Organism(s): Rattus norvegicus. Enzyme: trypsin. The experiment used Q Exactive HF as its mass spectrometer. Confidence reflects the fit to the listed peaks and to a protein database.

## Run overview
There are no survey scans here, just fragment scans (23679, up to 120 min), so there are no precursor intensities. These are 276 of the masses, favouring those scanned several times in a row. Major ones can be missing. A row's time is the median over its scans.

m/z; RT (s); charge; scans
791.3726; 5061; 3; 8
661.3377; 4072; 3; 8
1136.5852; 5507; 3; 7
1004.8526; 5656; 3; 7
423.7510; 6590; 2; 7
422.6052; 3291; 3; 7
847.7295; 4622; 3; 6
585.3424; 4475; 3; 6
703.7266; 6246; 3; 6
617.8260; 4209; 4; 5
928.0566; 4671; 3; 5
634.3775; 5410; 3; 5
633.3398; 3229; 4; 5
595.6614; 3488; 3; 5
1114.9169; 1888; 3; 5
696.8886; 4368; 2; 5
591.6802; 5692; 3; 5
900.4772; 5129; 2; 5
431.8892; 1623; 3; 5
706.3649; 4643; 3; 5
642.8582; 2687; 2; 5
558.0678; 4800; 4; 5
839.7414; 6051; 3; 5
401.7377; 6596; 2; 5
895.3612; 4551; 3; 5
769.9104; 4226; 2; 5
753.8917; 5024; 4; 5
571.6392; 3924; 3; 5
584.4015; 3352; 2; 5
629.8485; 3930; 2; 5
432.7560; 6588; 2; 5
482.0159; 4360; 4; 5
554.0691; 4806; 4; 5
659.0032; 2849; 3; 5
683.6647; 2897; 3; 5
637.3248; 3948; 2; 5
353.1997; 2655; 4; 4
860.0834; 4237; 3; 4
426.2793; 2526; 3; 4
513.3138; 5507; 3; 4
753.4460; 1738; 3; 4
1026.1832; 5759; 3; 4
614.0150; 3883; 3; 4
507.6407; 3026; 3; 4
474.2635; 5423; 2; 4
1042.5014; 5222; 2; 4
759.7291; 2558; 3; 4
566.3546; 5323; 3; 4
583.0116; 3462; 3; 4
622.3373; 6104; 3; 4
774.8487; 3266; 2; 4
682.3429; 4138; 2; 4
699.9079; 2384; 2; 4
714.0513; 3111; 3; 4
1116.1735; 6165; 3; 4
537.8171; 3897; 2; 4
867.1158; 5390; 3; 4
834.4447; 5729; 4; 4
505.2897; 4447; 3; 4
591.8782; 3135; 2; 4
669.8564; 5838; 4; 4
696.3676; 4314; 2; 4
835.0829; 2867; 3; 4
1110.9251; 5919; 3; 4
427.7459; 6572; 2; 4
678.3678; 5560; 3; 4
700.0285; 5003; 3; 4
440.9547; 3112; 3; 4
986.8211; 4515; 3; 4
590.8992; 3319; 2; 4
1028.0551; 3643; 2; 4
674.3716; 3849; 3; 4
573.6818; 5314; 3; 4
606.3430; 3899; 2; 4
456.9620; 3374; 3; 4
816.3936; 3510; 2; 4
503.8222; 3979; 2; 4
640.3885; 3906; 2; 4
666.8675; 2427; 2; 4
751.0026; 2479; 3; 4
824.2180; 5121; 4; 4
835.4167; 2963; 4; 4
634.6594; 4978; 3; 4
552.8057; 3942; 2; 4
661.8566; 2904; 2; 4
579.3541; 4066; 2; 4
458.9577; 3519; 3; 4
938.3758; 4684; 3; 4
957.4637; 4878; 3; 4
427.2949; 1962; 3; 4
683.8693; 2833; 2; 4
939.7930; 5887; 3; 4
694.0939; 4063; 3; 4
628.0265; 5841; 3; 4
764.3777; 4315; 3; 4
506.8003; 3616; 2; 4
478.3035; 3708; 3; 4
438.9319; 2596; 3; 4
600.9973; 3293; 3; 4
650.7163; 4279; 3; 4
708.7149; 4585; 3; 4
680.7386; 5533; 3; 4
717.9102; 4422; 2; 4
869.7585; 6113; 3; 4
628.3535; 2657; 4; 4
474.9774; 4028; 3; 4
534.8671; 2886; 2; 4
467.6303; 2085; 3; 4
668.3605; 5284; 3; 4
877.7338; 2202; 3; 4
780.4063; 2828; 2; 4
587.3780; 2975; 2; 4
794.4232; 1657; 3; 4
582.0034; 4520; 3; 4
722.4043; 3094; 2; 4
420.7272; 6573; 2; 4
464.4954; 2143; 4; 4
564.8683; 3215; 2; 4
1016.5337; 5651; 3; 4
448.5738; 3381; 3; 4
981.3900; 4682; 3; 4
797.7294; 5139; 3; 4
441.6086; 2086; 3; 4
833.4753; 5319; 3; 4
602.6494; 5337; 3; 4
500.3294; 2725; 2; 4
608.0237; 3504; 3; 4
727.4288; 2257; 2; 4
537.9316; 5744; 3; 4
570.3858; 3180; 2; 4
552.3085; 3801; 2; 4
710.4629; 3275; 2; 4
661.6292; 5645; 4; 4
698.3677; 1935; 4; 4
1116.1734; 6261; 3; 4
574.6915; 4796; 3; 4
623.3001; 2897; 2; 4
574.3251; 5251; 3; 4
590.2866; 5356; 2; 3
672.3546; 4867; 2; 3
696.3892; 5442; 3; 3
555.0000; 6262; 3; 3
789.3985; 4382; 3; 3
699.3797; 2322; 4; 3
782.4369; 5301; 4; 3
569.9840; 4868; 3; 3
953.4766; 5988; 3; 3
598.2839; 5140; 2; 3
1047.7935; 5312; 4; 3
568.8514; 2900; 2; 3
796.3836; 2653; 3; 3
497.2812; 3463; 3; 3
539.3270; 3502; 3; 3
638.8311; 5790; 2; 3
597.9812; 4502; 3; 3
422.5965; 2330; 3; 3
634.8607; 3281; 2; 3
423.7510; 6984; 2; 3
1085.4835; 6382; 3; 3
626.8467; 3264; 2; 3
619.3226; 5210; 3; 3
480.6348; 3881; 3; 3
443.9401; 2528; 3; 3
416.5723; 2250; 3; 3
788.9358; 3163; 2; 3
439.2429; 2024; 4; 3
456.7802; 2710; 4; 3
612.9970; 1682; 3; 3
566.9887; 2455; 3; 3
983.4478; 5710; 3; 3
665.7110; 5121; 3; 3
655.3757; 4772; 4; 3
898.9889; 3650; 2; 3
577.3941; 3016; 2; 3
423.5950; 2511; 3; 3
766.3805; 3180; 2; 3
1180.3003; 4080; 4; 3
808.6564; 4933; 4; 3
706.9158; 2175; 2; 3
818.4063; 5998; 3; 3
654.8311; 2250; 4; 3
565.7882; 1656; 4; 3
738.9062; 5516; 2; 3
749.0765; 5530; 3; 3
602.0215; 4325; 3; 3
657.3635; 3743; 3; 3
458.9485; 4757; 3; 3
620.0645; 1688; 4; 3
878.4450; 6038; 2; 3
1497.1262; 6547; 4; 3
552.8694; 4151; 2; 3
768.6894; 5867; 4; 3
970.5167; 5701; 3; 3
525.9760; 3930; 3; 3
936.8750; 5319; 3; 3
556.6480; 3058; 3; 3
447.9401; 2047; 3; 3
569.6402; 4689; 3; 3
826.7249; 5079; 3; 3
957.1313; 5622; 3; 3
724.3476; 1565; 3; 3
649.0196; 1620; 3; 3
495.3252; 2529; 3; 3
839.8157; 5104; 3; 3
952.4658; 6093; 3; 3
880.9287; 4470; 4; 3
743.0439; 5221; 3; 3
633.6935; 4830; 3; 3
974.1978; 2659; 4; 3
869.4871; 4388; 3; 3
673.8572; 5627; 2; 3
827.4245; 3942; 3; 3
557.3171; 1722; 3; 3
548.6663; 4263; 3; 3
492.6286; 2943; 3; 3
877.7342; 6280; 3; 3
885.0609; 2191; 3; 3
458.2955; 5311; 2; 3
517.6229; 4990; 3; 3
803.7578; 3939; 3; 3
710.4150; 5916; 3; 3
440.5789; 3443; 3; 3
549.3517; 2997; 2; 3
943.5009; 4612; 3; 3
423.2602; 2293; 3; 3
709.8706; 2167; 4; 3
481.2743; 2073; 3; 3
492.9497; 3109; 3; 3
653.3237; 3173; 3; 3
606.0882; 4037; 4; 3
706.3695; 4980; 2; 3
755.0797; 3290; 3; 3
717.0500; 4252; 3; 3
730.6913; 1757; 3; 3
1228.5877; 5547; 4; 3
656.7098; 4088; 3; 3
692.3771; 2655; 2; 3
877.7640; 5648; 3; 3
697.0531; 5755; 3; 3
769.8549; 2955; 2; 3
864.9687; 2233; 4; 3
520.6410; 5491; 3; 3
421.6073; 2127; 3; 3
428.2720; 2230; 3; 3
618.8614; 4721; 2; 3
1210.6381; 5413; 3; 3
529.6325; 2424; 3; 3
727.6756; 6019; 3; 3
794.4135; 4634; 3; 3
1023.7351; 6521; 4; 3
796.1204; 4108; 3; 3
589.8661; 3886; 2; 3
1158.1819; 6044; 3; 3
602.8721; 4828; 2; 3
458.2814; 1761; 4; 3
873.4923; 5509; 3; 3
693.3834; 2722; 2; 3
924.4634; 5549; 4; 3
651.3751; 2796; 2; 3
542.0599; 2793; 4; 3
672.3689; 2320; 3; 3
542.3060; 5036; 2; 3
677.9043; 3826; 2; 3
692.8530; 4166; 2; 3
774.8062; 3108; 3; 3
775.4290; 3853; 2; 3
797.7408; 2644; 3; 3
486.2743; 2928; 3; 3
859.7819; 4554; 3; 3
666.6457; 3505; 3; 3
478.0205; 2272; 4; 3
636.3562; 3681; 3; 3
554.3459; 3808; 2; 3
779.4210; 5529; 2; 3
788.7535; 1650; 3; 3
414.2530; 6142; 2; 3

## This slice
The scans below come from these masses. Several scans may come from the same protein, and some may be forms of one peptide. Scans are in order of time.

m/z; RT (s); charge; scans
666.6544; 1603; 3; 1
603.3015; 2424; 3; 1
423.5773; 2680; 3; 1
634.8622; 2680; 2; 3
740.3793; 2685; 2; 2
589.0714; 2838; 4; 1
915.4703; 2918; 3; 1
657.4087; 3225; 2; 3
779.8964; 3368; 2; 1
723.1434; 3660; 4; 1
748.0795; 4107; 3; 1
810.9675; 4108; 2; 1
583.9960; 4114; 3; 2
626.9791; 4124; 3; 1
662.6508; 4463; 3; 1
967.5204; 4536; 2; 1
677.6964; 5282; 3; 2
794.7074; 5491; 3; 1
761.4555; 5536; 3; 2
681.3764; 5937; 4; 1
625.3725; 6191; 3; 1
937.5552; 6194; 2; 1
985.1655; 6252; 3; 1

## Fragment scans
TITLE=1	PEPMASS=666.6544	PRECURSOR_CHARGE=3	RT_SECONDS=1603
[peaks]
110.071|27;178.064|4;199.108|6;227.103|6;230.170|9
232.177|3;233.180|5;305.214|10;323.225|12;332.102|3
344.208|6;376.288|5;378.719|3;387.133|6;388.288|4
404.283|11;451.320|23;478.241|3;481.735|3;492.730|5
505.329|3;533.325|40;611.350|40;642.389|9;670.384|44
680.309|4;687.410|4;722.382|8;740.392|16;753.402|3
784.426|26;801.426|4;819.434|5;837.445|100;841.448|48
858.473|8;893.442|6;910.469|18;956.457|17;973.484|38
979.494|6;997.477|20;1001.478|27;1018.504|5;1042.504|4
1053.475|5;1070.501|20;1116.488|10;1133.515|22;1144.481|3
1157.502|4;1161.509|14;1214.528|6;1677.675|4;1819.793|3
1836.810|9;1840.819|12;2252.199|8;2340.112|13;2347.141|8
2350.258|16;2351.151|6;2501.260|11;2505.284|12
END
Top hit: [TMTpro]-VEHNGC[Carbamidomethyl]C[Carbamidomethyl]PEC[Carbamidomethyl]K[TMTpro]
Confidence in the match: 0.99
From: von Willebrand factor C domain containing 2 like (Vwc2l, A0A8I6AU98)
Ions assigned: Imm-H 110.071, internal-PE-CO 199.108, internal-PE 227.103, whole tag 305.214, internal-NGC[Carbamidomethyl] 332.102, a1 376.288, internal-C[Carbamidomethyl]PE 387.133, b1 404.283, y1 451.320, b6-NH3(2+) 492.730, a2 505.329, b2 533.325, y2 611.350, a3 642.389, b3 670.384, y3-H2O 722.382, y3 740.392, b4 784.426, y4-H2O 819.434, y4 837.445, b5 841.448, a6 973.484, y5 997.477, b6 1001.478, a7 1133.515, b7-NH3 1144.481, y6 1157.502, b7 1161.509, y7 1214.528

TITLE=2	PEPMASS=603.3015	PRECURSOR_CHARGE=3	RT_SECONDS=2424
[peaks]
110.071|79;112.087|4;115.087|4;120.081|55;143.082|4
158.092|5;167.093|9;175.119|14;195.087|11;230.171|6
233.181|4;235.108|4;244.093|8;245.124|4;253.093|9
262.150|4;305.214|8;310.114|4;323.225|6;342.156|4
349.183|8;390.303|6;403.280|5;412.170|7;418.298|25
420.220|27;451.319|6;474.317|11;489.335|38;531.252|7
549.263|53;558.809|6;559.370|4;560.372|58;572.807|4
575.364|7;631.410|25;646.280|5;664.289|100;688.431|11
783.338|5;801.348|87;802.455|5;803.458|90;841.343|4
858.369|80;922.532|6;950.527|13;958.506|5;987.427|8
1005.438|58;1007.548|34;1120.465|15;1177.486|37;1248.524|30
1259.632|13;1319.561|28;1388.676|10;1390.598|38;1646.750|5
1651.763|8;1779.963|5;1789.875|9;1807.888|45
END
Top hit: [TMTpro]-LAAAGDFGHDEASSR
Confidence in the match: 0.99
From: Spectrin, beta, non-erythrocytic 4 (Sptbn4, A0A0G2K677)
Ions assigned: Imm-H 110.071, Imm-R-NH3 112.087, internal-AA-CO 115.087, Imm-F 120.081, internal-AA 143.082, y1-NH3 158.092, internal-GH-CO 167.093, y1 175.119, internal-GH 195.087, internal-AGD 244.093, y2-NH3 245.124, internal-HD 253.093, y2 262.150, whole tag 305.214, internal-GHD 310.114, internal-FGH 342.156, y3 349.183, a1 390.303, b1 418.298, y4 420.220, b2 489.335, y5-H2O 531.252, y5 549.263, b3 560.372, b9(2+) 572.807, b4 631.410, y6-H2O 646.280, y6 664.289, b5 688.431, y7-H2O 783.338, y7 801.348, b6 803.458, y8-NH3 841.343, y8 858.369, a7 922.532, b7 950.527, y9-H2O 987.427, y9 1005.438, b8 1007.548, y10 1120.465, y11 1177.486, y12 1248.524, b10 1259.632, y13 1319.561, b11 1388.676, y14 1390.598, parent 1807.888

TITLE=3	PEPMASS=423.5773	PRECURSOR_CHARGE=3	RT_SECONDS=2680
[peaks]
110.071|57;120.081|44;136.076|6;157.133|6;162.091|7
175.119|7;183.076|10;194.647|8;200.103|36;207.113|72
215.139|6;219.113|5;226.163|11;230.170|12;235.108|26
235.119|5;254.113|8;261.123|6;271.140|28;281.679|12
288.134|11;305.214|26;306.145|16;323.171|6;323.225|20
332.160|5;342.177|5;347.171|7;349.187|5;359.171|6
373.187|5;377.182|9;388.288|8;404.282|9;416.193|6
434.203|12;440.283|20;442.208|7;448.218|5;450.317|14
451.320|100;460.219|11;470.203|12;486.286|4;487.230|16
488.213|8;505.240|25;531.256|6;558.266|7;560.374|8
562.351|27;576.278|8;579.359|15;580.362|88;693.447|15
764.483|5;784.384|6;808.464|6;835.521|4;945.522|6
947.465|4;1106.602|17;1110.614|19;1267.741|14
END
Top hit: SFAQAAIEK[TMTpro]
Confidence in the match: 0.99
From: Isoleucine--tRNA ligase, mitochondrial (Iars2, A0A0G2K261)
Ions assigned: Imm-F 120.081, internal-AQ 200.103, a2 207.113, internal-FA 219.113, y1(2+) 226.163, b2 235.108, internal-AQA 271.140, y2-H2O(2+) 281.679, b3-H2O 288.134, whole tag 305.214, b3 306.145, internal-AQAA 342.177, internal-FAQ 347.171, b4-H2O 416.193, b4 434.203, y1 451.320, b5-H2O 487.230, b5-NH3 488.213, b5 505.240, b6-H2O 558.266, y2-H2O 562.351, b6 576.278, y2 580.362, y3 693.447, y4 764.483, y5 835.521

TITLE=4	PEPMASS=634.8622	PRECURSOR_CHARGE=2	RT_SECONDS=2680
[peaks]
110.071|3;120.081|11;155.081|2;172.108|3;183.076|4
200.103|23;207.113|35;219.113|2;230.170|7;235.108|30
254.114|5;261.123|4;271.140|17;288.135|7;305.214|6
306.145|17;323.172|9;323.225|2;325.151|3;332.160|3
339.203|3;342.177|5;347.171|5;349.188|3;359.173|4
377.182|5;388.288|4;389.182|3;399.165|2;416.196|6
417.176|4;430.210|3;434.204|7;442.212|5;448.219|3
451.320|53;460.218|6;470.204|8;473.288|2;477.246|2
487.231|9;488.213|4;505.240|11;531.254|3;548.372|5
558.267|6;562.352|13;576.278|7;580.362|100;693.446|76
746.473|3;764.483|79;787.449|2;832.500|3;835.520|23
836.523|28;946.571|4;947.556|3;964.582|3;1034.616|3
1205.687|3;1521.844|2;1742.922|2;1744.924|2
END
The same neutral mass as scan 3, at another charge and at about the same time. The peaks in common include scan 3's b4, b5, b6, y1, y2, y3, y4 and y5.
Top hit: SFAQAAIEK[TMTpro]
Confidence in the match: 0.99
From: Isoleucine--tRNA ligase, mitochondrial (Iars2, A0A0G2K261)
Ions assigned: Imm-F 120.081, internal-AQ-CO 172.108, internal-AQ 200.103, a2 207.113, internal-FA 219.113, b2 235.108, internal-AQA 271.140, b3-H2O 288.135, whole tag 305.214, b3 306.145, internal-AQAA 342.177, internal-FAQ 347.171, b4-H2O 416.196, b4-NH3 417.176, b4 434.204, y1 451.320, y6-H2O(2+) 473.288, a5 477.246, b5-H2O 487.231, b5-NH3 488.213, b5 505.240, b6-H2O 558.267, y2-H2O 562.352, b6 576.278, y2 580.362, y3 693.446, y4-H2O 746.473, y4 764.483, y5 835.520, y7 1034.616

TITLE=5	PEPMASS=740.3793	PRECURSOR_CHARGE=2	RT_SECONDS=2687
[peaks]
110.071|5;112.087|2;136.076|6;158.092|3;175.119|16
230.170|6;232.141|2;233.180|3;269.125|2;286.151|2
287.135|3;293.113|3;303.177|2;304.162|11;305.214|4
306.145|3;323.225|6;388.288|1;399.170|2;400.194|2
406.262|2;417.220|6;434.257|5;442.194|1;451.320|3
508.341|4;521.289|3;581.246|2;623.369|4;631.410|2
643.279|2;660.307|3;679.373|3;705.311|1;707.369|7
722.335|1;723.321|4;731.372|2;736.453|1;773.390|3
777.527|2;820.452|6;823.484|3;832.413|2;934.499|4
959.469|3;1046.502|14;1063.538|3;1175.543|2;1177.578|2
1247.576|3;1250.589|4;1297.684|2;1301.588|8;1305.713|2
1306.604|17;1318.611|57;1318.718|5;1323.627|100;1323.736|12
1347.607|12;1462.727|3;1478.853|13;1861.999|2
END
Top hit: [TMTpro]-ESWLNENQR
Confidence in the match: 0.99
From: Spectrin, beta, non-erythrocytic 4 (Sptbn4, A0A0G2K677)
Ions assigned: Imm-R-NH3 112.087, y1-NH3 158.092, y1 175.119, y2-NH3 286.151, y2 303.177, whole tag 305.214, y3-NH3 400.194, a1 406.262, y3 417.220, b1 434.257, b2 521.289, y5-NH3 643.279, y5 660.307, a3 679.373, b3 707.369, parent-H2O(2+) 731.372, y6 773.390, b4 820.452, b5 934.499, y7 959.469, y8 1046.502, b6 1063.538, b7 1177.578

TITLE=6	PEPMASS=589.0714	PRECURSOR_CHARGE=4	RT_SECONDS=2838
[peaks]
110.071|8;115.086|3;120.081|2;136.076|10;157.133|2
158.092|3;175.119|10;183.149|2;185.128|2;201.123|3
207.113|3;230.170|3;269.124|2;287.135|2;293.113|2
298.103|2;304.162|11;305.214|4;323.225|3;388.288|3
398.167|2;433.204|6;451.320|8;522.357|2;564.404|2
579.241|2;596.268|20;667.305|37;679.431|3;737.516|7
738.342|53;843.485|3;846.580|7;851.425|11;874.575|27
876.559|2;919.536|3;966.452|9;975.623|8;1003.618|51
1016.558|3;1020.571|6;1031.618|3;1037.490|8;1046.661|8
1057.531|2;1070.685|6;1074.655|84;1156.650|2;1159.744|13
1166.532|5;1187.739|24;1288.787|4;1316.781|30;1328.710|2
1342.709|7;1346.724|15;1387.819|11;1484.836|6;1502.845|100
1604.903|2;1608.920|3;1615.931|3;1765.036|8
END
Top hit: [TMTpro]-K[TMTpro]HEAIEADIAAYEER
Confidence in the match: 0.99
From: Spectrin, beta, non-erythrocytic 4 (Sptbn4, A0A0G2K677)
Ions assigned: Imm-H 110.071, Imm-Y 136.076, internal-AI-CO 157.133, y1-NH3 158.092, y1 175.119, internal-AI 185.128, y2-NH3 287.135, internal-YE 293.113, y2 304.162, whole tag 305.214, y3 433.204, y4-NH3 579.241, y4 596.268, y5 667.305, b1 737.516, y6 738.342, a2 846.580, y7 851.425, b2 874.575, y8 966.452, a3 975.623, b3 1003.618, b13-H2O(2+) 1016.558, y9 1037.490, a4 1046.661, b4 1074.655, a5 1159.744, y10 1166.532, b5 1187.739, a6 1288.787, b6 1316.781, b7 1387.819, b8-H2O 1484.836, b8 1502.845, b9 1615.931

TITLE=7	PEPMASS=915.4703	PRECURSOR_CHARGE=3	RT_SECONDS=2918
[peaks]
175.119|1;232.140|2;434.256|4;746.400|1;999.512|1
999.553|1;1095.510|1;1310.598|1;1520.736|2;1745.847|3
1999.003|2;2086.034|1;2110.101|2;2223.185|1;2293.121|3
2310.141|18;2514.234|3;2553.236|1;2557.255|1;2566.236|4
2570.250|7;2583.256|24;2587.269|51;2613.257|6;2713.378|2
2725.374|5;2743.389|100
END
Top hit: [TMTpro]-EPQSPRPQPLSQSSSSLLC[Carbamidomethyl]EGR
Confidence in the match: 0.90
From: G protein regulated inducer of neurite outgrowth 2 (Gprin2, D3ZH78)
Ions assigned: y1 175.119, y2 232.140, b1 434.256, b4 746.400, b16(2+) 999.512, b6 999.553, y10 1095.510, y12 1310.598, y14 1520.736, y16 1745.847, y18 1999.003, y19 2086.034, y21-H2O 2293.121, b21-NH3 2553.236

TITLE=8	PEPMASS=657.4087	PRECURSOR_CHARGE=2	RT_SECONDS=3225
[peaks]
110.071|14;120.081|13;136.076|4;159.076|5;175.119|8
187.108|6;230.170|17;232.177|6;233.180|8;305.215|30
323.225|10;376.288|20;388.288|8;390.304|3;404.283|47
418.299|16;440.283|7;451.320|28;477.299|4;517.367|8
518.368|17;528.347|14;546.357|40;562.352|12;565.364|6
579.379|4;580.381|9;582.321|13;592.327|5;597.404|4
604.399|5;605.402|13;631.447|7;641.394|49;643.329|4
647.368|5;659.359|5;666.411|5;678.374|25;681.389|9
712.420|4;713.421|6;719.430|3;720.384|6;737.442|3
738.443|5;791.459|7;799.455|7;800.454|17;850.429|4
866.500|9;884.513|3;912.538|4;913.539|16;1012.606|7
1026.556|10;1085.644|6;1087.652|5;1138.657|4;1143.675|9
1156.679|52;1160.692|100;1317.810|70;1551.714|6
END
Top hit: unidentified

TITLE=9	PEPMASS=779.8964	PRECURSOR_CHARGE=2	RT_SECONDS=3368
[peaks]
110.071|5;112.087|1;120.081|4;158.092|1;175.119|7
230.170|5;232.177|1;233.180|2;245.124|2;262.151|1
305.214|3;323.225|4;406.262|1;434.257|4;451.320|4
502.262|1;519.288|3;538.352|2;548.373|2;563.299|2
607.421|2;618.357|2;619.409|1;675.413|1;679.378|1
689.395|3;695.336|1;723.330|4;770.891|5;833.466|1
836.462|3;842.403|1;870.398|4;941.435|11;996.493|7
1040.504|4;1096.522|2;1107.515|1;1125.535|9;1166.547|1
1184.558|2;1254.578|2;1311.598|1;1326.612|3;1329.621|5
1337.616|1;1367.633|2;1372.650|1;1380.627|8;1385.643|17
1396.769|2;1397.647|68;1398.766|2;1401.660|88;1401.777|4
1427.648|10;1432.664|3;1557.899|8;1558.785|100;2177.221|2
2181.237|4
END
Top hit: [TMTpro]-EEC[Carbamidomethyl]FAVGSLSR
Confidence in the match: 0.99
From: Sec1 family domain containing 2 (Scfd2, Q5U2R9)
Ions assigned: Imm-R-NH3 112.087, Imm-F 120.081, y1-NH3 158.092, y1 175.119, y2-NH3 245.124, y2 262.151, whole tag 305.214, a1 406.262, b1 434.257, y5-NH3 502.262, y5 519.288, b2 563.299, y6 618.357, y7 689.395, a3 695.336, b3 723.330, parent-H2O(2+) 770.891, y8 836.462, a4 842.403, b4 870.398, b5 941.435, y9 996.493, b6 1040.504, y10-H2O 1107.515, y10 1125.535, b8-H2O 1166.547, b8 1184.558, parent 1558.785

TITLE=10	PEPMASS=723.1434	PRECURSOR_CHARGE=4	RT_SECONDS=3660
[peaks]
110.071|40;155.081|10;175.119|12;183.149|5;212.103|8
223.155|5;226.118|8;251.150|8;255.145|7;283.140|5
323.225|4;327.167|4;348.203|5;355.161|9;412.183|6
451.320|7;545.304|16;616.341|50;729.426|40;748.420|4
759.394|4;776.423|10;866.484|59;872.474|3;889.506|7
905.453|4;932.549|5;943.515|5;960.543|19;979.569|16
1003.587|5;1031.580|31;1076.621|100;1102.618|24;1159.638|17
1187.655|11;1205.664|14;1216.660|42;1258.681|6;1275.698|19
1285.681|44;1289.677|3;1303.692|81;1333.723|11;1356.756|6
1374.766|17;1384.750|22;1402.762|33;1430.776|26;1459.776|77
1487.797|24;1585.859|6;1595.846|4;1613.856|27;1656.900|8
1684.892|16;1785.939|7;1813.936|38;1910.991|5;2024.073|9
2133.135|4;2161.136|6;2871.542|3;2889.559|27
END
Top hit: [TMTpro]-RGEELAAAGGSVGPGAEPLHLAGLAER
Confidence in the match: 0.99
From: Spectrin, beta, non-erythrocytic 4 (Sptbn4, A0A0G2K677)
Ions assigned: Imm-H 110.071, internal-GP 155.081, y1 175.119, internal-GPG 212.103, internal-LH-CO 223.155, internal-PGA 226.118, internal-LH 251.150, internal-GPGA 283.140, internal-PLH 348.203, internal-PGAE 355.161, y5 545.304, y6 616.341, y7 729.426, b4-NH3 759.394, b4 776.423, y8 866.484, b5-NH3 872.474, b5 889.506, a6 932.549, b6-NH3 943.515, b6 960.543, y9 979.569, a7 1003.587, b7 1031.580, y10 1076.621, b8 1102.618, b9 1159.638, y11-H2O 1187.655, y11 1205.664, b10 1216.660, y12-H2O 1258.681, a11 1275.698, b11-H2O 1285.681, b11 1303.692, y13 1333.723, a12 1374.766, b12-H2O 1384.750, b12 1402.762, y14 1430.776, b13 1459.776, y15 1487.797, a15 1585.859, b15-H2O 1595.846, b15 1613.856, a16 1656.900, b16 1684.892, a17 1785.939, b17 1813.936, b18 1910.991, b19 2024.073, a20 2133.135, b20 2161.136, parent 2889.559

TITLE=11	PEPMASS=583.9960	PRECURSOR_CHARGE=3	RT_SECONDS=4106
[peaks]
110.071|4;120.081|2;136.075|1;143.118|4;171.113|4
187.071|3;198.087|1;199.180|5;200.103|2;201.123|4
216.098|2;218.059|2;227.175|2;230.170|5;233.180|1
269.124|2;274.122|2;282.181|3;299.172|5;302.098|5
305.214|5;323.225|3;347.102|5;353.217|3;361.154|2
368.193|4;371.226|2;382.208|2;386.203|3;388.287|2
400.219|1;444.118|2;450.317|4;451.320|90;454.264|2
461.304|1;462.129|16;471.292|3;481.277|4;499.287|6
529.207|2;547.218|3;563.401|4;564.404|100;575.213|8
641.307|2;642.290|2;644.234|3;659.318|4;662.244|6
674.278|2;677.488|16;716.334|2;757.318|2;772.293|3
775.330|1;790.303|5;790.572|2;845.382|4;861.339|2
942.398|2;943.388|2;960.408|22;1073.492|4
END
Top hit: VAQSLC[Carbamidomethyl]GEDLIIK[TMTpro]
Confidence in the match: 0.99
From: TAR DNA-binding protein 43 (Tardbp, A0A8I6GLU8)
Ions assigned: a2 143.118, b2 171.113, internal-GE 187.071, internal-QS-H2O 198.087, internal-LI-CO 199.180, internal-AQ 200.103, internal-SL 201.123, internal-QS 216.098, internal-C[Carbamidomethyl]G 218.059, internal-LI 227.175, internal-LC[Carbamidomethyl] 274.122, b3 299.172, internal-GED 302.098, whole tag 305.214, internal-C[Carbamidomethyl]GE 347.102, internal-SLC[Carbamidomethyl] 361.154, b4-H2O 368.193, b4 386.203, internal-AQSL 400.219, y1 451.320, internal-C[Carbamidomethyl]GED 462.129, a5 471.292, b5-H2O 481.277, b5 499.287, y2 564.404, b6-H2O 641.307, b6-NH3 642.290, b6 659.318, y3 677.488, b7 716.334, y4 790.572, b8 845.382, b9-H2O 942.398, b9-NH3 943.388, b9 960.408, b10 1073.492

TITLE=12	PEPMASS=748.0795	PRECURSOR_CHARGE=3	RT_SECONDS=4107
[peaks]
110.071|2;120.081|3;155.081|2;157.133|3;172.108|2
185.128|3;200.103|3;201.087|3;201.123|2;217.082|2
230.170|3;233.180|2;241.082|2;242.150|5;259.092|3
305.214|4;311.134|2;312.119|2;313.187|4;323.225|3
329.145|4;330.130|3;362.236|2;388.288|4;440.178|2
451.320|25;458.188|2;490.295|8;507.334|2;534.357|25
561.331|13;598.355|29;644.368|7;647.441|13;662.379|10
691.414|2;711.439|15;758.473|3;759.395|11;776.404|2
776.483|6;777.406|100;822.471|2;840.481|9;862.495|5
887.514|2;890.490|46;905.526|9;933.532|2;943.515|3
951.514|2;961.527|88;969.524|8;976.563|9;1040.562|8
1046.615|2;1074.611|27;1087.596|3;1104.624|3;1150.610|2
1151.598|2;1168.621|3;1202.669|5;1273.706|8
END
Top hit: [TMTpro]-GQATDIAIQAEEIM[Oxidation]K[TMTpro]
Confidence in the match: 0.99
From: ATP-dependent Clp protease proteolytic subunit (Clpp, A6KQT9)
Ions assigned: internal-IA-CO 157.133, internal-QA-CO 172.108, internal-IA 185.128, internal-QA 200.103, internal-AE 201.087, internal-TD 217.082, internal-EE-H2O 241.082, internal-IQ 242.150, internal-EE 259.092, whole tag 305.214, internal-QAE-H2O 311.134, internal-AEE-H2O 312.119, internal-AIQ 313.187, internal-QAE 329.145, internal-AEE 330.130, b1 362.236, y1 451.320, internal-QAEE 458.188, b2 490.295, y2-CH4SO 534.357, b3 561.331, y2 598.355, b4-H2O 644.368, y3-CH4SO 647.441, b4 662.379, y3 711.439, b5-H2O 759.395, y4-CH4SO 776.483, b5 777.406, y4-H2O 822.471, y4 840.481, a6 862.495, b6 890.490, y5-CH4SO 905.526, a7 933.532, b7-H2O 943.515, y5-H2O 951.514, b7 961.527, y5 969.524, y6-CH4SO 976.563, y6 1040.562, a8 1046.615, b8 1074.611, y7-CH4SO 1104.624, y7-H2O 1150.610, y7-NH3 1151.598, y7 1168.621, b9 1202.669, b10 1273.706

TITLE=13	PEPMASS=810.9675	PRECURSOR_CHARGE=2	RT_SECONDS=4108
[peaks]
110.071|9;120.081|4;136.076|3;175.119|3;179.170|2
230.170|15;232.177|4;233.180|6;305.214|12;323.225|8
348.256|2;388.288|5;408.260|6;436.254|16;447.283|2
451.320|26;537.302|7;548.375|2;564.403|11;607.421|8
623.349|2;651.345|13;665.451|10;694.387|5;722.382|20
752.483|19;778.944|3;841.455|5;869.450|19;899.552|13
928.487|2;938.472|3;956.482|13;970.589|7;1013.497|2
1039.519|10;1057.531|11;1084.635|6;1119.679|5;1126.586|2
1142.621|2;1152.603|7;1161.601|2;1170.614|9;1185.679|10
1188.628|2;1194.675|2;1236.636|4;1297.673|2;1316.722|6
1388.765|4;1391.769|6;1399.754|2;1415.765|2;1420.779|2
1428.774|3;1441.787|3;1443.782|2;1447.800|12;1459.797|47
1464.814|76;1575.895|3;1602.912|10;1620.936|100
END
Top hit: [TMTpro]-MTNAFSTLK[TMTpro]
Confidence in the match: 0.99
From: inorganic diphosphatase (Ppa1, F7EPH4)
Ions assigned: Imm-F 120.081, whole tag 305.214, a1 408.260, b1 436.254, y1 451.320, b2 537.302, y2 564.403, a3 623.349, b3 651.345, y3 665.451, a4 694.387, b4 722.382, y4 752.483, a5 841.455, b5 869.450, y5 899.552, a6 928.487, b6-H2O 938.472, b6 956.482, y6 970.589, b7-H2O 1039.519, b7 1057.531, y7 1084.635, a8 1142.621, b8-H2O 1152.603, b8 1170.614, y8 1185.679, parent 1620.936

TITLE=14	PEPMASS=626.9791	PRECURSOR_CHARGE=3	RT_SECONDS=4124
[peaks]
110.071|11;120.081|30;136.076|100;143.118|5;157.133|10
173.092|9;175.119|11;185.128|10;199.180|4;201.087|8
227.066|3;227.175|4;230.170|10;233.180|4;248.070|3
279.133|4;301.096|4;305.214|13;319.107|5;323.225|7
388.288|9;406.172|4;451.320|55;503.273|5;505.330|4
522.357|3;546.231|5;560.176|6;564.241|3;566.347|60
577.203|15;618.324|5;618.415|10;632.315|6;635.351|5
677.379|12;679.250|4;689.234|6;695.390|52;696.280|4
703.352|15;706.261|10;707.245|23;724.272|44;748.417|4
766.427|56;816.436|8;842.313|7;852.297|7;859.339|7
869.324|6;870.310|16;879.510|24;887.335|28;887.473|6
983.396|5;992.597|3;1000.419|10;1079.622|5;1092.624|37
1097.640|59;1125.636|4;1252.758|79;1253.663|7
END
Top hit: C[Carbamidomethyl]SASGNFYILAEDK[TMTpro]
Confidence in the match: 0.99
From: Isoleucine--tRNA ligase, mitochondrial (Iars2, A0A0G2K261)
Ions assigned: Imm-F 120.081, Imm-Y 136.076, internal-LA-CO 157.133, internal-AE-CO 173.092, internal-LA 185.128, internal-IL-CO 199.180, internal-AE 201.087, internal-IL 227.175, b2 248.070, b3-H2O 301.096, whole tag 305.214, b3 319.107, internal-SGNF 406.172, y1 451.320, b6-NH3 560.176, y2 566.347, b6 577.203, y3-H2O 677.379, y3 695.390, a7 696.280, b7-H2O 706.261, b7-NH3 707.245, b7 724.272, y4-H2O 748.417, y4 766.427, y12(2+) 816.436, a8 859.339, b8-H2O 869.324, b8-NH3 870.310, y5 879.510, b8 887.335, b9-NH3 983.396, y6 992.597, b9 1000.419

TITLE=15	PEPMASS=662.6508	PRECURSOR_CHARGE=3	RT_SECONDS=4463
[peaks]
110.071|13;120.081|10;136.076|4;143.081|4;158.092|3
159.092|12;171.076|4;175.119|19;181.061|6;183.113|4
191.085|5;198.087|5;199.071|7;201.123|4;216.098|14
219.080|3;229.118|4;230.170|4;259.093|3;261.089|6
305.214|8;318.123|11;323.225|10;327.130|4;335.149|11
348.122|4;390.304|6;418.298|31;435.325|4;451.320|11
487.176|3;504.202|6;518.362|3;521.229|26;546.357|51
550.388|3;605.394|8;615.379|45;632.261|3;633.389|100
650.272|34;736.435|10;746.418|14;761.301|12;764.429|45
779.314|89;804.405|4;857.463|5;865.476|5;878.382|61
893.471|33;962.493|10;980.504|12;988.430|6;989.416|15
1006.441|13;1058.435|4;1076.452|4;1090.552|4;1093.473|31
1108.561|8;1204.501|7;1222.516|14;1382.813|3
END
Top hit: [TMTpro]-LQSMESQVEEWC[Carbamidomethyl]R
Confidence in the match: 0.99
From: Spectrin, beta, non-erythrocytic 4 (Sptbn4, A0A0G2K677)
Ions assigned: y1-NH3 158.092, Imm-W 159.092, y1 175.119, internal-SM-CO 191.085, internal-QS-H2O 198.087, internal-VE-CO 201.123, internal-QS 216.098, internal-SM 219.080, internal-VE 229.118, internal-EE 259.093, internal-ME 261.089, whole tag 305.214, y2-NH3 318.123, y2 335.149, internal-SME 348.122, a1 390.304, b1 418.298, y3-NH3 504.202, a2 518.362, y3 521.229, b2 546.357, a3 605.394, b3-H2O 615.379, y4-H2O 632.261, b3 633.389, y4 650.272, a4 736.435, b4-H2O 746.418, y5-H2O 761.301, b4 764.429, y5 779.314, a5 865.476, y6 878.382, b5 893.471, b6-H2O 962.493, b6 980.504, y7-H2O 988.430, y7-NH3 989.416, y7 1006.441, y8-NH3 1076.452, b7-H2O 1090.552, y8 1093.473, b7 1108.561, y9-H2O 1204.501, y9 1222.516

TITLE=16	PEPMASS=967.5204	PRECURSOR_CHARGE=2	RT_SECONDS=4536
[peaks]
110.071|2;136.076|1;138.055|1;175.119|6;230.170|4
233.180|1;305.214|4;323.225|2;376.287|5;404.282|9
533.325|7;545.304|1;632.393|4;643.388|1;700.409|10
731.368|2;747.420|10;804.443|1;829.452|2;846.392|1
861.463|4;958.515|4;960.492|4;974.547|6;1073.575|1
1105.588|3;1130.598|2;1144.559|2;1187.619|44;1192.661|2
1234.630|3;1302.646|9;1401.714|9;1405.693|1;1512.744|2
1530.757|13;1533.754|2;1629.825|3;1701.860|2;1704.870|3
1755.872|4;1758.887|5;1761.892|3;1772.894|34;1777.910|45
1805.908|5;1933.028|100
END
Top hit: [TMTpro]-VEVDGGIMEGGGQILR
Confidence in the match: 0.99
From: RNA 3'-terminal phosphate cyclase (Rtca, A0A8I6AF49)
Ions assigned: y1 175.119, whole tag 305.214, a1 376.287, b1 404.282, b2 533.325, b3 632.393, y6 643.388, y7 700.409, b4 747.420, b5 804.443, y8 829.452, b6 861.463, parent-H2O(2+) 958.515, y9 960.492, b7 974.547, y10 1073.575, b8 1105.588, y11 1130.598, y12 1187.619, b9 1234.630, y13 1302.646, y14 1401.714, b12 1405.693, y15-H2O 1512.744, y15 1530.757, b13 1533.754

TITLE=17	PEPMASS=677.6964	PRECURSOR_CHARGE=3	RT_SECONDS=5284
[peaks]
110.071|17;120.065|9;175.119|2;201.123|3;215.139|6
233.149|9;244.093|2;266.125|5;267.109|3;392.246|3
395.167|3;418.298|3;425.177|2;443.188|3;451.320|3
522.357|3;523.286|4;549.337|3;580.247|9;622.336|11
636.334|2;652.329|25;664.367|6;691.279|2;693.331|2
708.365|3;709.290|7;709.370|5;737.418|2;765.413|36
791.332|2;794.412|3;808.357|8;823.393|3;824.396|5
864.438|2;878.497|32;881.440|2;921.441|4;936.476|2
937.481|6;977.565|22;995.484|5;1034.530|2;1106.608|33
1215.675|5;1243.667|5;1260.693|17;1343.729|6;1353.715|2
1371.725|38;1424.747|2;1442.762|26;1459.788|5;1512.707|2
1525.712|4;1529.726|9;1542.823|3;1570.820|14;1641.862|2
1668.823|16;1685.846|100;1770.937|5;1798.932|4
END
Top hit: [TMTpro]-SMELLVEHQAQDILT
Confidence in the match: 0.99
From: 26S proteasome non-ATPase regulatory subunit 13 (Psmd13, B0BN93)
Ions assigned: Imm-H 110.071, y1 120.065, y2-H2O 215.139, y2 233.149, internal-QD 244.093, internal-HQ 266.125, internal-EH 267.109, b1 392.246, internal-EHQ 395.167, internal-QAQD 443.188, b2 523.286, b8(2+) 622.336, b3 652.329, a4 737.418, b4 765.413, b5 878.497, b6 977.565, b7 1106.608, a8 1215.675, b8 1243.667, a9 1343.729, b9-H2O 1353.715, b9 1371.725, b10-H2O 1424.747, b10 1442.762, a11 1542.823, b11 1570.820, b12-NH3 1668.823, b12 1685.846, a13 1770.937, b13 1798.932

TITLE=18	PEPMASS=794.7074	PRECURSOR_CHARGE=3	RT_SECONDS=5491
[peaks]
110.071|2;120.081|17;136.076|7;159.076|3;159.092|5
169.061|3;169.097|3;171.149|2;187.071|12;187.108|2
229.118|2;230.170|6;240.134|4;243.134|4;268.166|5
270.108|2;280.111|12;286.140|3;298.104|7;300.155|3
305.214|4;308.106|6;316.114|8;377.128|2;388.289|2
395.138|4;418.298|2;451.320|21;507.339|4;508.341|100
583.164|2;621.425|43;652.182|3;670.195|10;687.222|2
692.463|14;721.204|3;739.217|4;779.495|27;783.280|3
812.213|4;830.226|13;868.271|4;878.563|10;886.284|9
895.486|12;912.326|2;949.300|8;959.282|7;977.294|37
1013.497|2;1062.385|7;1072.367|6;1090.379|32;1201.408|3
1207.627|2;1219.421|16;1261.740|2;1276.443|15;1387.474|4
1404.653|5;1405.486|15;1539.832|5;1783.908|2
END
Top hit: C[Carbamidomethyl]FSC[Carbamidomethyl]DC[Carbamidomethyl]FIEGEVVSALGK[TMTpro]
Confidence in the match: 0.99
From: Actin-binding LIM protein 2 (Ablim2, Q6KC51)
Ions assigned: Imm-F 120.081, internal-SA 159.076, internal-EG-H2O 169.061, internal-VS-H2O 169.097, internal-EG 187.071, internal-VS 187.108, internal-EV 229.118, internal-IE 243.134, a2 280.111, internal-GEV 286.140, internal-EGE-H2O 298.104, internal-IEG 300.155, whole tag 305.214, b2 308.106, internal-EGE 316.114, b3-H2O 377.128, b3 395.138, y1 451.320, y2 508.341, internal-C[Carbamidomethyl]DC[Carbamidomethyl]F 583.164, y3 621.425, b5-H2O 652.182, b5 670.195, y4 692.463, y5 779.495, b6-H2O 812.213, b6 830.226, y6 878.563, a7 949.300, b7-H2O 959.282, b7 977.294, a8 1062.385, b8-H2O 1072.367, b8 1090.379, b9-H2O 1201.408, b9 1219.421, b10 1276.443, b11-H2O 1387.474, b11 1405.486

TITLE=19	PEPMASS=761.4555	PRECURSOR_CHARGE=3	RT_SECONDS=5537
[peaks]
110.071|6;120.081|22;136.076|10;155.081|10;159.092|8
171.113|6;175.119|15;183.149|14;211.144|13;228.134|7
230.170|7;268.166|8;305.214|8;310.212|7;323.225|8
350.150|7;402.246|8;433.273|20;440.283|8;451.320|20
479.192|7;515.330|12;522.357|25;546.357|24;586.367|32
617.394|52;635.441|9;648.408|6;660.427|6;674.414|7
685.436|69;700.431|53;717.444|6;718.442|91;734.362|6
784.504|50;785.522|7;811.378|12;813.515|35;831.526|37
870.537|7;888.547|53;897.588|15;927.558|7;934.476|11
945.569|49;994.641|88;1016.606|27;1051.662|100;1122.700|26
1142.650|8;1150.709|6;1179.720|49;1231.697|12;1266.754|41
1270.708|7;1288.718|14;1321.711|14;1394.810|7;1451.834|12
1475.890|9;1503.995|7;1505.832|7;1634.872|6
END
Top hit: [TMTpro]-QLATLGGASGAGPLVVALQVR
Confidence in the match: 0.99
From: Spectrin, beta, non-erythrocytic 4 (Sptbn4, A0A0G2K677)
Ions assigned: internal-GP 155.081, internal-LG 171.113, y1 175.119, internal-PL-CO 183.149, internal-PL 211.144, internal-QV 228.134, internal-GPL 268.166, whole tag 305.214, internal-PLV 310.212, y3 402.246, b1 433.273, y4 515.330, b2 546.357, y5 586.367, b3 617.394, y6 685.436, b4-H2O 700.431, b4 718.442, y7 784.504, b5-H2O 813.515, b5 831.526, b6-H2O 870.537, b6 888.547, y8 897.588, b7-H2O 927.558, b7 945.569, y9 994.641, b8 1016.606, y10 1051.662, y11 1122.700, b10-H2O 1142.650, y12 1179.720, b11 1231.697, y13 1266.754, b12-H2O 1270.708, b12 1288.718, y15 1394.810, y16 1451.834

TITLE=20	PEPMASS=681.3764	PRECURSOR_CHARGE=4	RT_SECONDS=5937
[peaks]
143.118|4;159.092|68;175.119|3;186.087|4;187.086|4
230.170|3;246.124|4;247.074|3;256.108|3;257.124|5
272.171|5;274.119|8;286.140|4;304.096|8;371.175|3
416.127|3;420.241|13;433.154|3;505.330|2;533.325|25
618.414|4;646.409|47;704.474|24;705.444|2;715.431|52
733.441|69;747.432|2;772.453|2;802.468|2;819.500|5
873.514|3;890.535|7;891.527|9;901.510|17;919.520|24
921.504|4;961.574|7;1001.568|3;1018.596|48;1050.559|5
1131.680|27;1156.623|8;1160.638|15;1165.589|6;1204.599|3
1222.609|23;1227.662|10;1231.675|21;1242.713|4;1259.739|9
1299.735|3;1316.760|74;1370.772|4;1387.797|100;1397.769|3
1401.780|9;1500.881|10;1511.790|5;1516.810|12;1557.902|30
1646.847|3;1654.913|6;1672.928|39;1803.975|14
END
Top hit: [TMTpro]-DLLSWMDGIAGQIGAADK[TMTpro]PR
Confidence in the match: 0.99
From: Spectrin, beta, non-erythrocytic 4 (Sptbn4, A0A0G2K677)
Ions assigned: Imm-W 159.092, y1 175.119, internal-GQ 186.087, internal-SW-CO 246.124, internal-MD 247.074, internal-SW-H2O 256.108, internal-AGQ 257.124, y2 272.171, internal-SW 274.119, internal-DGI 286.140, internal-MDG 304.096, b1 420.241, internal-WMD 433.154, a2 505.330, b2 533.325, a3 618.414, b3 646.409, y3 704.474, a4 705.444, b4-H2O 715.431, b4 733.441, y4-NH3 802.468, y4 819.500, y5-NH3 873.514, y5 890.535, a5 891.527, b5-H2O 901.510, b5 919.520, y6 961.574, y7-NH3 1001.568, y7 1018.596, b6 1050.559, y8 1131.680, b7 1165.589, b8-H2O 1204.599, b8 1222.609, y9-NH3 1242.713, y9 1259.739, y10-NH3 1299.735, y10 1316.760, y11-NH3 1370.772, y11 1387.797, y12 1500.881, y13 1557.902, y14-H2O 1654.913, y14 1672.928, y15 1803.975

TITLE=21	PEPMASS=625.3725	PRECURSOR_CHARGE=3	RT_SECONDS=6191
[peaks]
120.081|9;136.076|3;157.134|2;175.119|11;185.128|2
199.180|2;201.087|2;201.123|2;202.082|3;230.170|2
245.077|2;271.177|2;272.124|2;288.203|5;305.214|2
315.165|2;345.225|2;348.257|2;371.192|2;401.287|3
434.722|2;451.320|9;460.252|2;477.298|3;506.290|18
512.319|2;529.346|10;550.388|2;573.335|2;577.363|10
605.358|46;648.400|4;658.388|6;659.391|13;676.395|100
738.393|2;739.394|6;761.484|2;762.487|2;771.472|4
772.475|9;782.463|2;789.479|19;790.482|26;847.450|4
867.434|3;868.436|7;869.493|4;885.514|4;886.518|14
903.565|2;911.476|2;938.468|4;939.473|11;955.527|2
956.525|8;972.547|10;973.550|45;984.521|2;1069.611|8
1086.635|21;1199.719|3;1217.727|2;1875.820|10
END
Top hit: [TMTpro]-GSGVALLSNLEQLLR
Confidence in the match: 0.99
From: Trimeric intracellular cation channel type A (Tmem38a, A6ZIQ8)
Ions assigned: internal-AL-CO 157.134, y1 175.119, internal-AL 185.128, internal-LS 201.123, internal-SN 202.082, y2-NH3 271.177, y2 288.203, whole tag 305.214, internal-LSN 315.165, internal-LEQ 371.192, y3 401.287, b3 506.290, y4-NH3 512.319, y4 529.346, a4 577.363, b4 605.358, a5 648.400, y5 658.388, b5 676.395, a6 761.484, y6 771.472, b6 789.479, y7 885.514, y8-NH3 955.527, y8 972.547

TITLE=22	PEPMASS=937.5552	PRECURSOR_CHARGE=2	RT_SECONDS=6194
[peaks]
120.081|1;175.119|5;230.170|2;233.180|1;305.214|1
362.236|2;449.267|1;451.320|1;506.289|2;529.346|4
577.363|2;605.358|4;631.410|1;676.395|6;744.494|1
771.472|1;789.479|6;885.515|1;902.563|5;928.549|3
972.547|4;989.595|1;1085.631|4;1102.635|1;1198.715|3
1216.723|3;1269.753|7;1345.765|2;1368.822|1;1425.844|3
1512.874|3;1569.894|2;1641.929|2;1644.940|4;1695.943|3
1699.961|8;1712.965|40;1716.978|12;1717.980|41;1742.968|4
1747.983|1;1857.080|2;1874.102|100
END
Same neutral mass as scan 21, in a different charge state and at about the same time. Shared peaks include scan 21's b4, b5, b6, y1, y4, y6, y7 and y8.
Top hit: [TMTpro]-GSGVALLSNLEQLLR
Confidence in the match: 0.99
From: Trimeric intracellular cation channel type A (Tmem38a, A6ZIQ8)
Ions assigned: y1 175.119, whole tag 305.214, b1 362.236, b2 449.267, b3 506.289, y4 529.346, a4 577.363, b4 605.358, b5 676.395, y6 771.472, b6 789.479, y7 885.515, b7 902.563, parent-H2O(2+) 928.549, y8 972.547, b8 989.595, y9 1085.631, y10 1198.715, b10 1216.723, y11 1269.753, b11 1345.765, y12 1368.822, y13 1425.844, y14 1512.874, b13-NH3 1569.894, parent 1874.102

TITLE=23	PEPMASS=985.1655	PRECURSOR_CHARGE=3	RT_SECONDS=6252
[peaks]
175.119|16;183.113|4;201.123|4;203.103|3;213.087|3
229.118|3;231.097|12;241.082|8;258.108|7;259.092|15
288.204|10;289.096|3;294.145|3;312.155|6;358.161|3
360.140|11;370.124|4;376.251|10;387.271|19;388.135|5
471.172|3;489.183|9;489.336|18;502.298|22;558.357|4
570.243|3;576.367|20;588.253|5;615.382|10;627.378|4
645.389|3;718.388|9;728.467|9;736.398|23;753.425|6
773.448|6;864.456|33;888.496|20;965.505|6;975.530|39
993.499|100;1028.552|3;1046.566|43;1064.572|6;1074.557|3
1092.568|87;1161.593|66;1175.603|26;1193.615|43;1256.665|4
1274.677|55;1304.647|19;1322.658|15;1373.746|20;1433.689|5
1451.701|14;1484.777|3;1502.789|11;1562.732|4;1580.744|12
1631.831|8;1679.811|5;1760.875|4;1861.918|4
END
Top hit: [TMTpro]-ALSC[Carbamidomethyl]QEVTEEEVLDASC[Carbamidomethyl]LLDVLR
Confidence in the match: 0.99
From: Ubiquitin carboxyl-terminal hydrolase 30 (Usp30, D3ZPG5)
Ions assigned: y1 175.119, internal-LS-H2O 183.113, internal-LS 201.123, internal-TE-CO 203.103, internal-TE-H2O 213.087, internal-EV 229.118, internal-TE 231.097, internal-EE-H2O 241.082, internal-QE 258.108, internal-EE 259.092, y2 288.204, internal-C[Carbamidomethyl]Q 289.096, internal-EEV 358.161, internal-TEE 360.140, internal-EEE-H2O 370.124, b1 376.251, y3 387.271, internal-EEE 388.135, internal-TEEE 489.183, b2 489.336, y4 502.298, b3-H2O 558.357, b3 576.367, y5 615.382, b4-H2O 718.388, y6 728.467, b4 736.398, b5 864.456, y7 888.496, a6 965.505, y8 975.530, b6 993.499, y9-H2O 1028.552, y9 1046.566, a7 1064.572, b7-H2O 1074.557, b7 1092.568, y10 1161.593, b8-H2O 1175.603, b8 1193.615, y11-H2O 1256.665, y11 1274.677, b9-H2O 1304.647, b9 1322.658, y12 1373.746, b10-H2O 1433.689, b10 1451.701, y13-H2O 1484.777, y13 1502.789, b11-H2O 1562.732, b11 1580.744, y14 1631.831, b12 1679.811, y15 1760.875, y16 1861.918

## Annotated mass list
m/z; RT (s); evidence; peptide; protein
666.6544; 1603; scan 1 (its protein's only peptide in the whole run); [TMTpro]-VEHNGC[Carbamidomethyl]C[Carbamidomethyl]PEC[Carbamidomethyl]K[TMTpro]; Vwc2l (rests on one peptide)
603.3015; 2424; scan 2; [TMTpro]-LAAAGDFGHDEASSR; Sptbn4
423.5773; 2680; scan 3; SFAQAAIEK[TMTpro]; Iars2
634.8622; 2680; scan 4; SFAQAAIEK[TMTpro]; Iars2
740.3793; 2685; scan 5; [TMTpro]-ESWLNENQR; Sptbn4
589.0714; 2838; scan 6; [TMTpro]-K[TMTpro]HEAIEADIAAYEER; Sptbn4
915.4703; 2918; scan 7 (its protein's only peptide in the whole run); [TMTpro]-EPQSPRPQPLSQSSSSLLC[Carbamidomethyl]EGR; Gprin2 (rests on one peptide)
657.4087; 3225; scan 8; no label; -
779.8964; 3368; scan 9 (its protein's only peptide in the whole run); [TMTpro]-EEC[Carbamidomethyl]FAVGSLSR; Scfd2 (rests on one peptide)
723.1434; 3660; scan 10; [TMTpro]-RGEELAAAGGSVGPGAEPLHLAGLAER; Sptbn4
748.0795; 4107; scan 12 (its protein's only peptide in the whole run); [TMTpro]-GQATDIAIQAEEIM[Oxidation]K[TMTpro]; Clpp (rests on one peptide)
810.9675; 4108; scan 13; [TMTpro]-MTNAFSTLK[TMTpro]; Ppa1
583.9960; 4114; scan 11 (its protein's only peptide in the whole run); VAQSLC[Carbamidomethyl]GEDLIIK[TMTpro]; Tardbp (rests on one peptide)
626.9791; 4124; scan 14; C[Carbamidomethyl]SASGNFYILAEDK[TMTpro]; Iars2
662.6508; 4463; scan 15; [TMTpro]-LQSMESQVEEWC[Carbamidomethyl]R; Sptbn4
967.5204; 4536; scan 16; [TMTpro]-VEVDGGIMEGGGQILR; Rtca
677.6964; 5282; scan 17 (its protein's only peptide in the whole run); [TMTpro]-SMELLVEHQAQDILT; Psmd13 (rests on one peptide)
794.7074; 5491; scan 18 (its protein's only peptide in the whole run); C[Carbamidomethyl]FSC[Carbamidomethyl]DC[Carbamidomethyl]FIEGEVVSALGK[TMTpro]; Ablim2 (rests on one peptide)
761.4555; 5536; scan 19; [TMTpro]-QLATLGGASGAGPLVVALQVR; Sptbn4
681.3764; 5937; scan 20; [TMTpro]-DLLSWMDGIAGQIGAADK[TMTpro]PR; Sptbn4
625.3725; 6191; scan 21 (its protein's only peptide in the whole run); [TMTpro]-GSGVALLSNLEQLLR; Tmem38a (rests on one peptide)
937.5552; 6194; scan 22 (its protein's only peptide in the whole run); [TMTpro]-GSGVALLSNLEQLLR; Tmem38a (rests on one peptide)
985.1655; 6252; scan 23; [TMTpro]-ALSC[Carbamidomethyl]QEVTEEEVLDASC[Carbamidomethyl]LLDVLR; Usp30

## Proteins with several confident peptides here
- Scans 2, 5, 6, 10, 15, 19 and 20: 7 peptides of Spectrin, beta, non-erythrocytic 4 (Sptbn4, A0A0G2K677). These scans cover residues 491-499, 519-533, 765-791, 839-853, 879-899, 1496-1508 and 1997-2016 of its 2609 residues.
- Scans 3, 4 and 14: 2 peptides of Isoleucine--tRNA ligase, mitochondrial (Iars2, A0A0G2K261). These scans cover residues 186-194 and 323-336 of its 986 residues.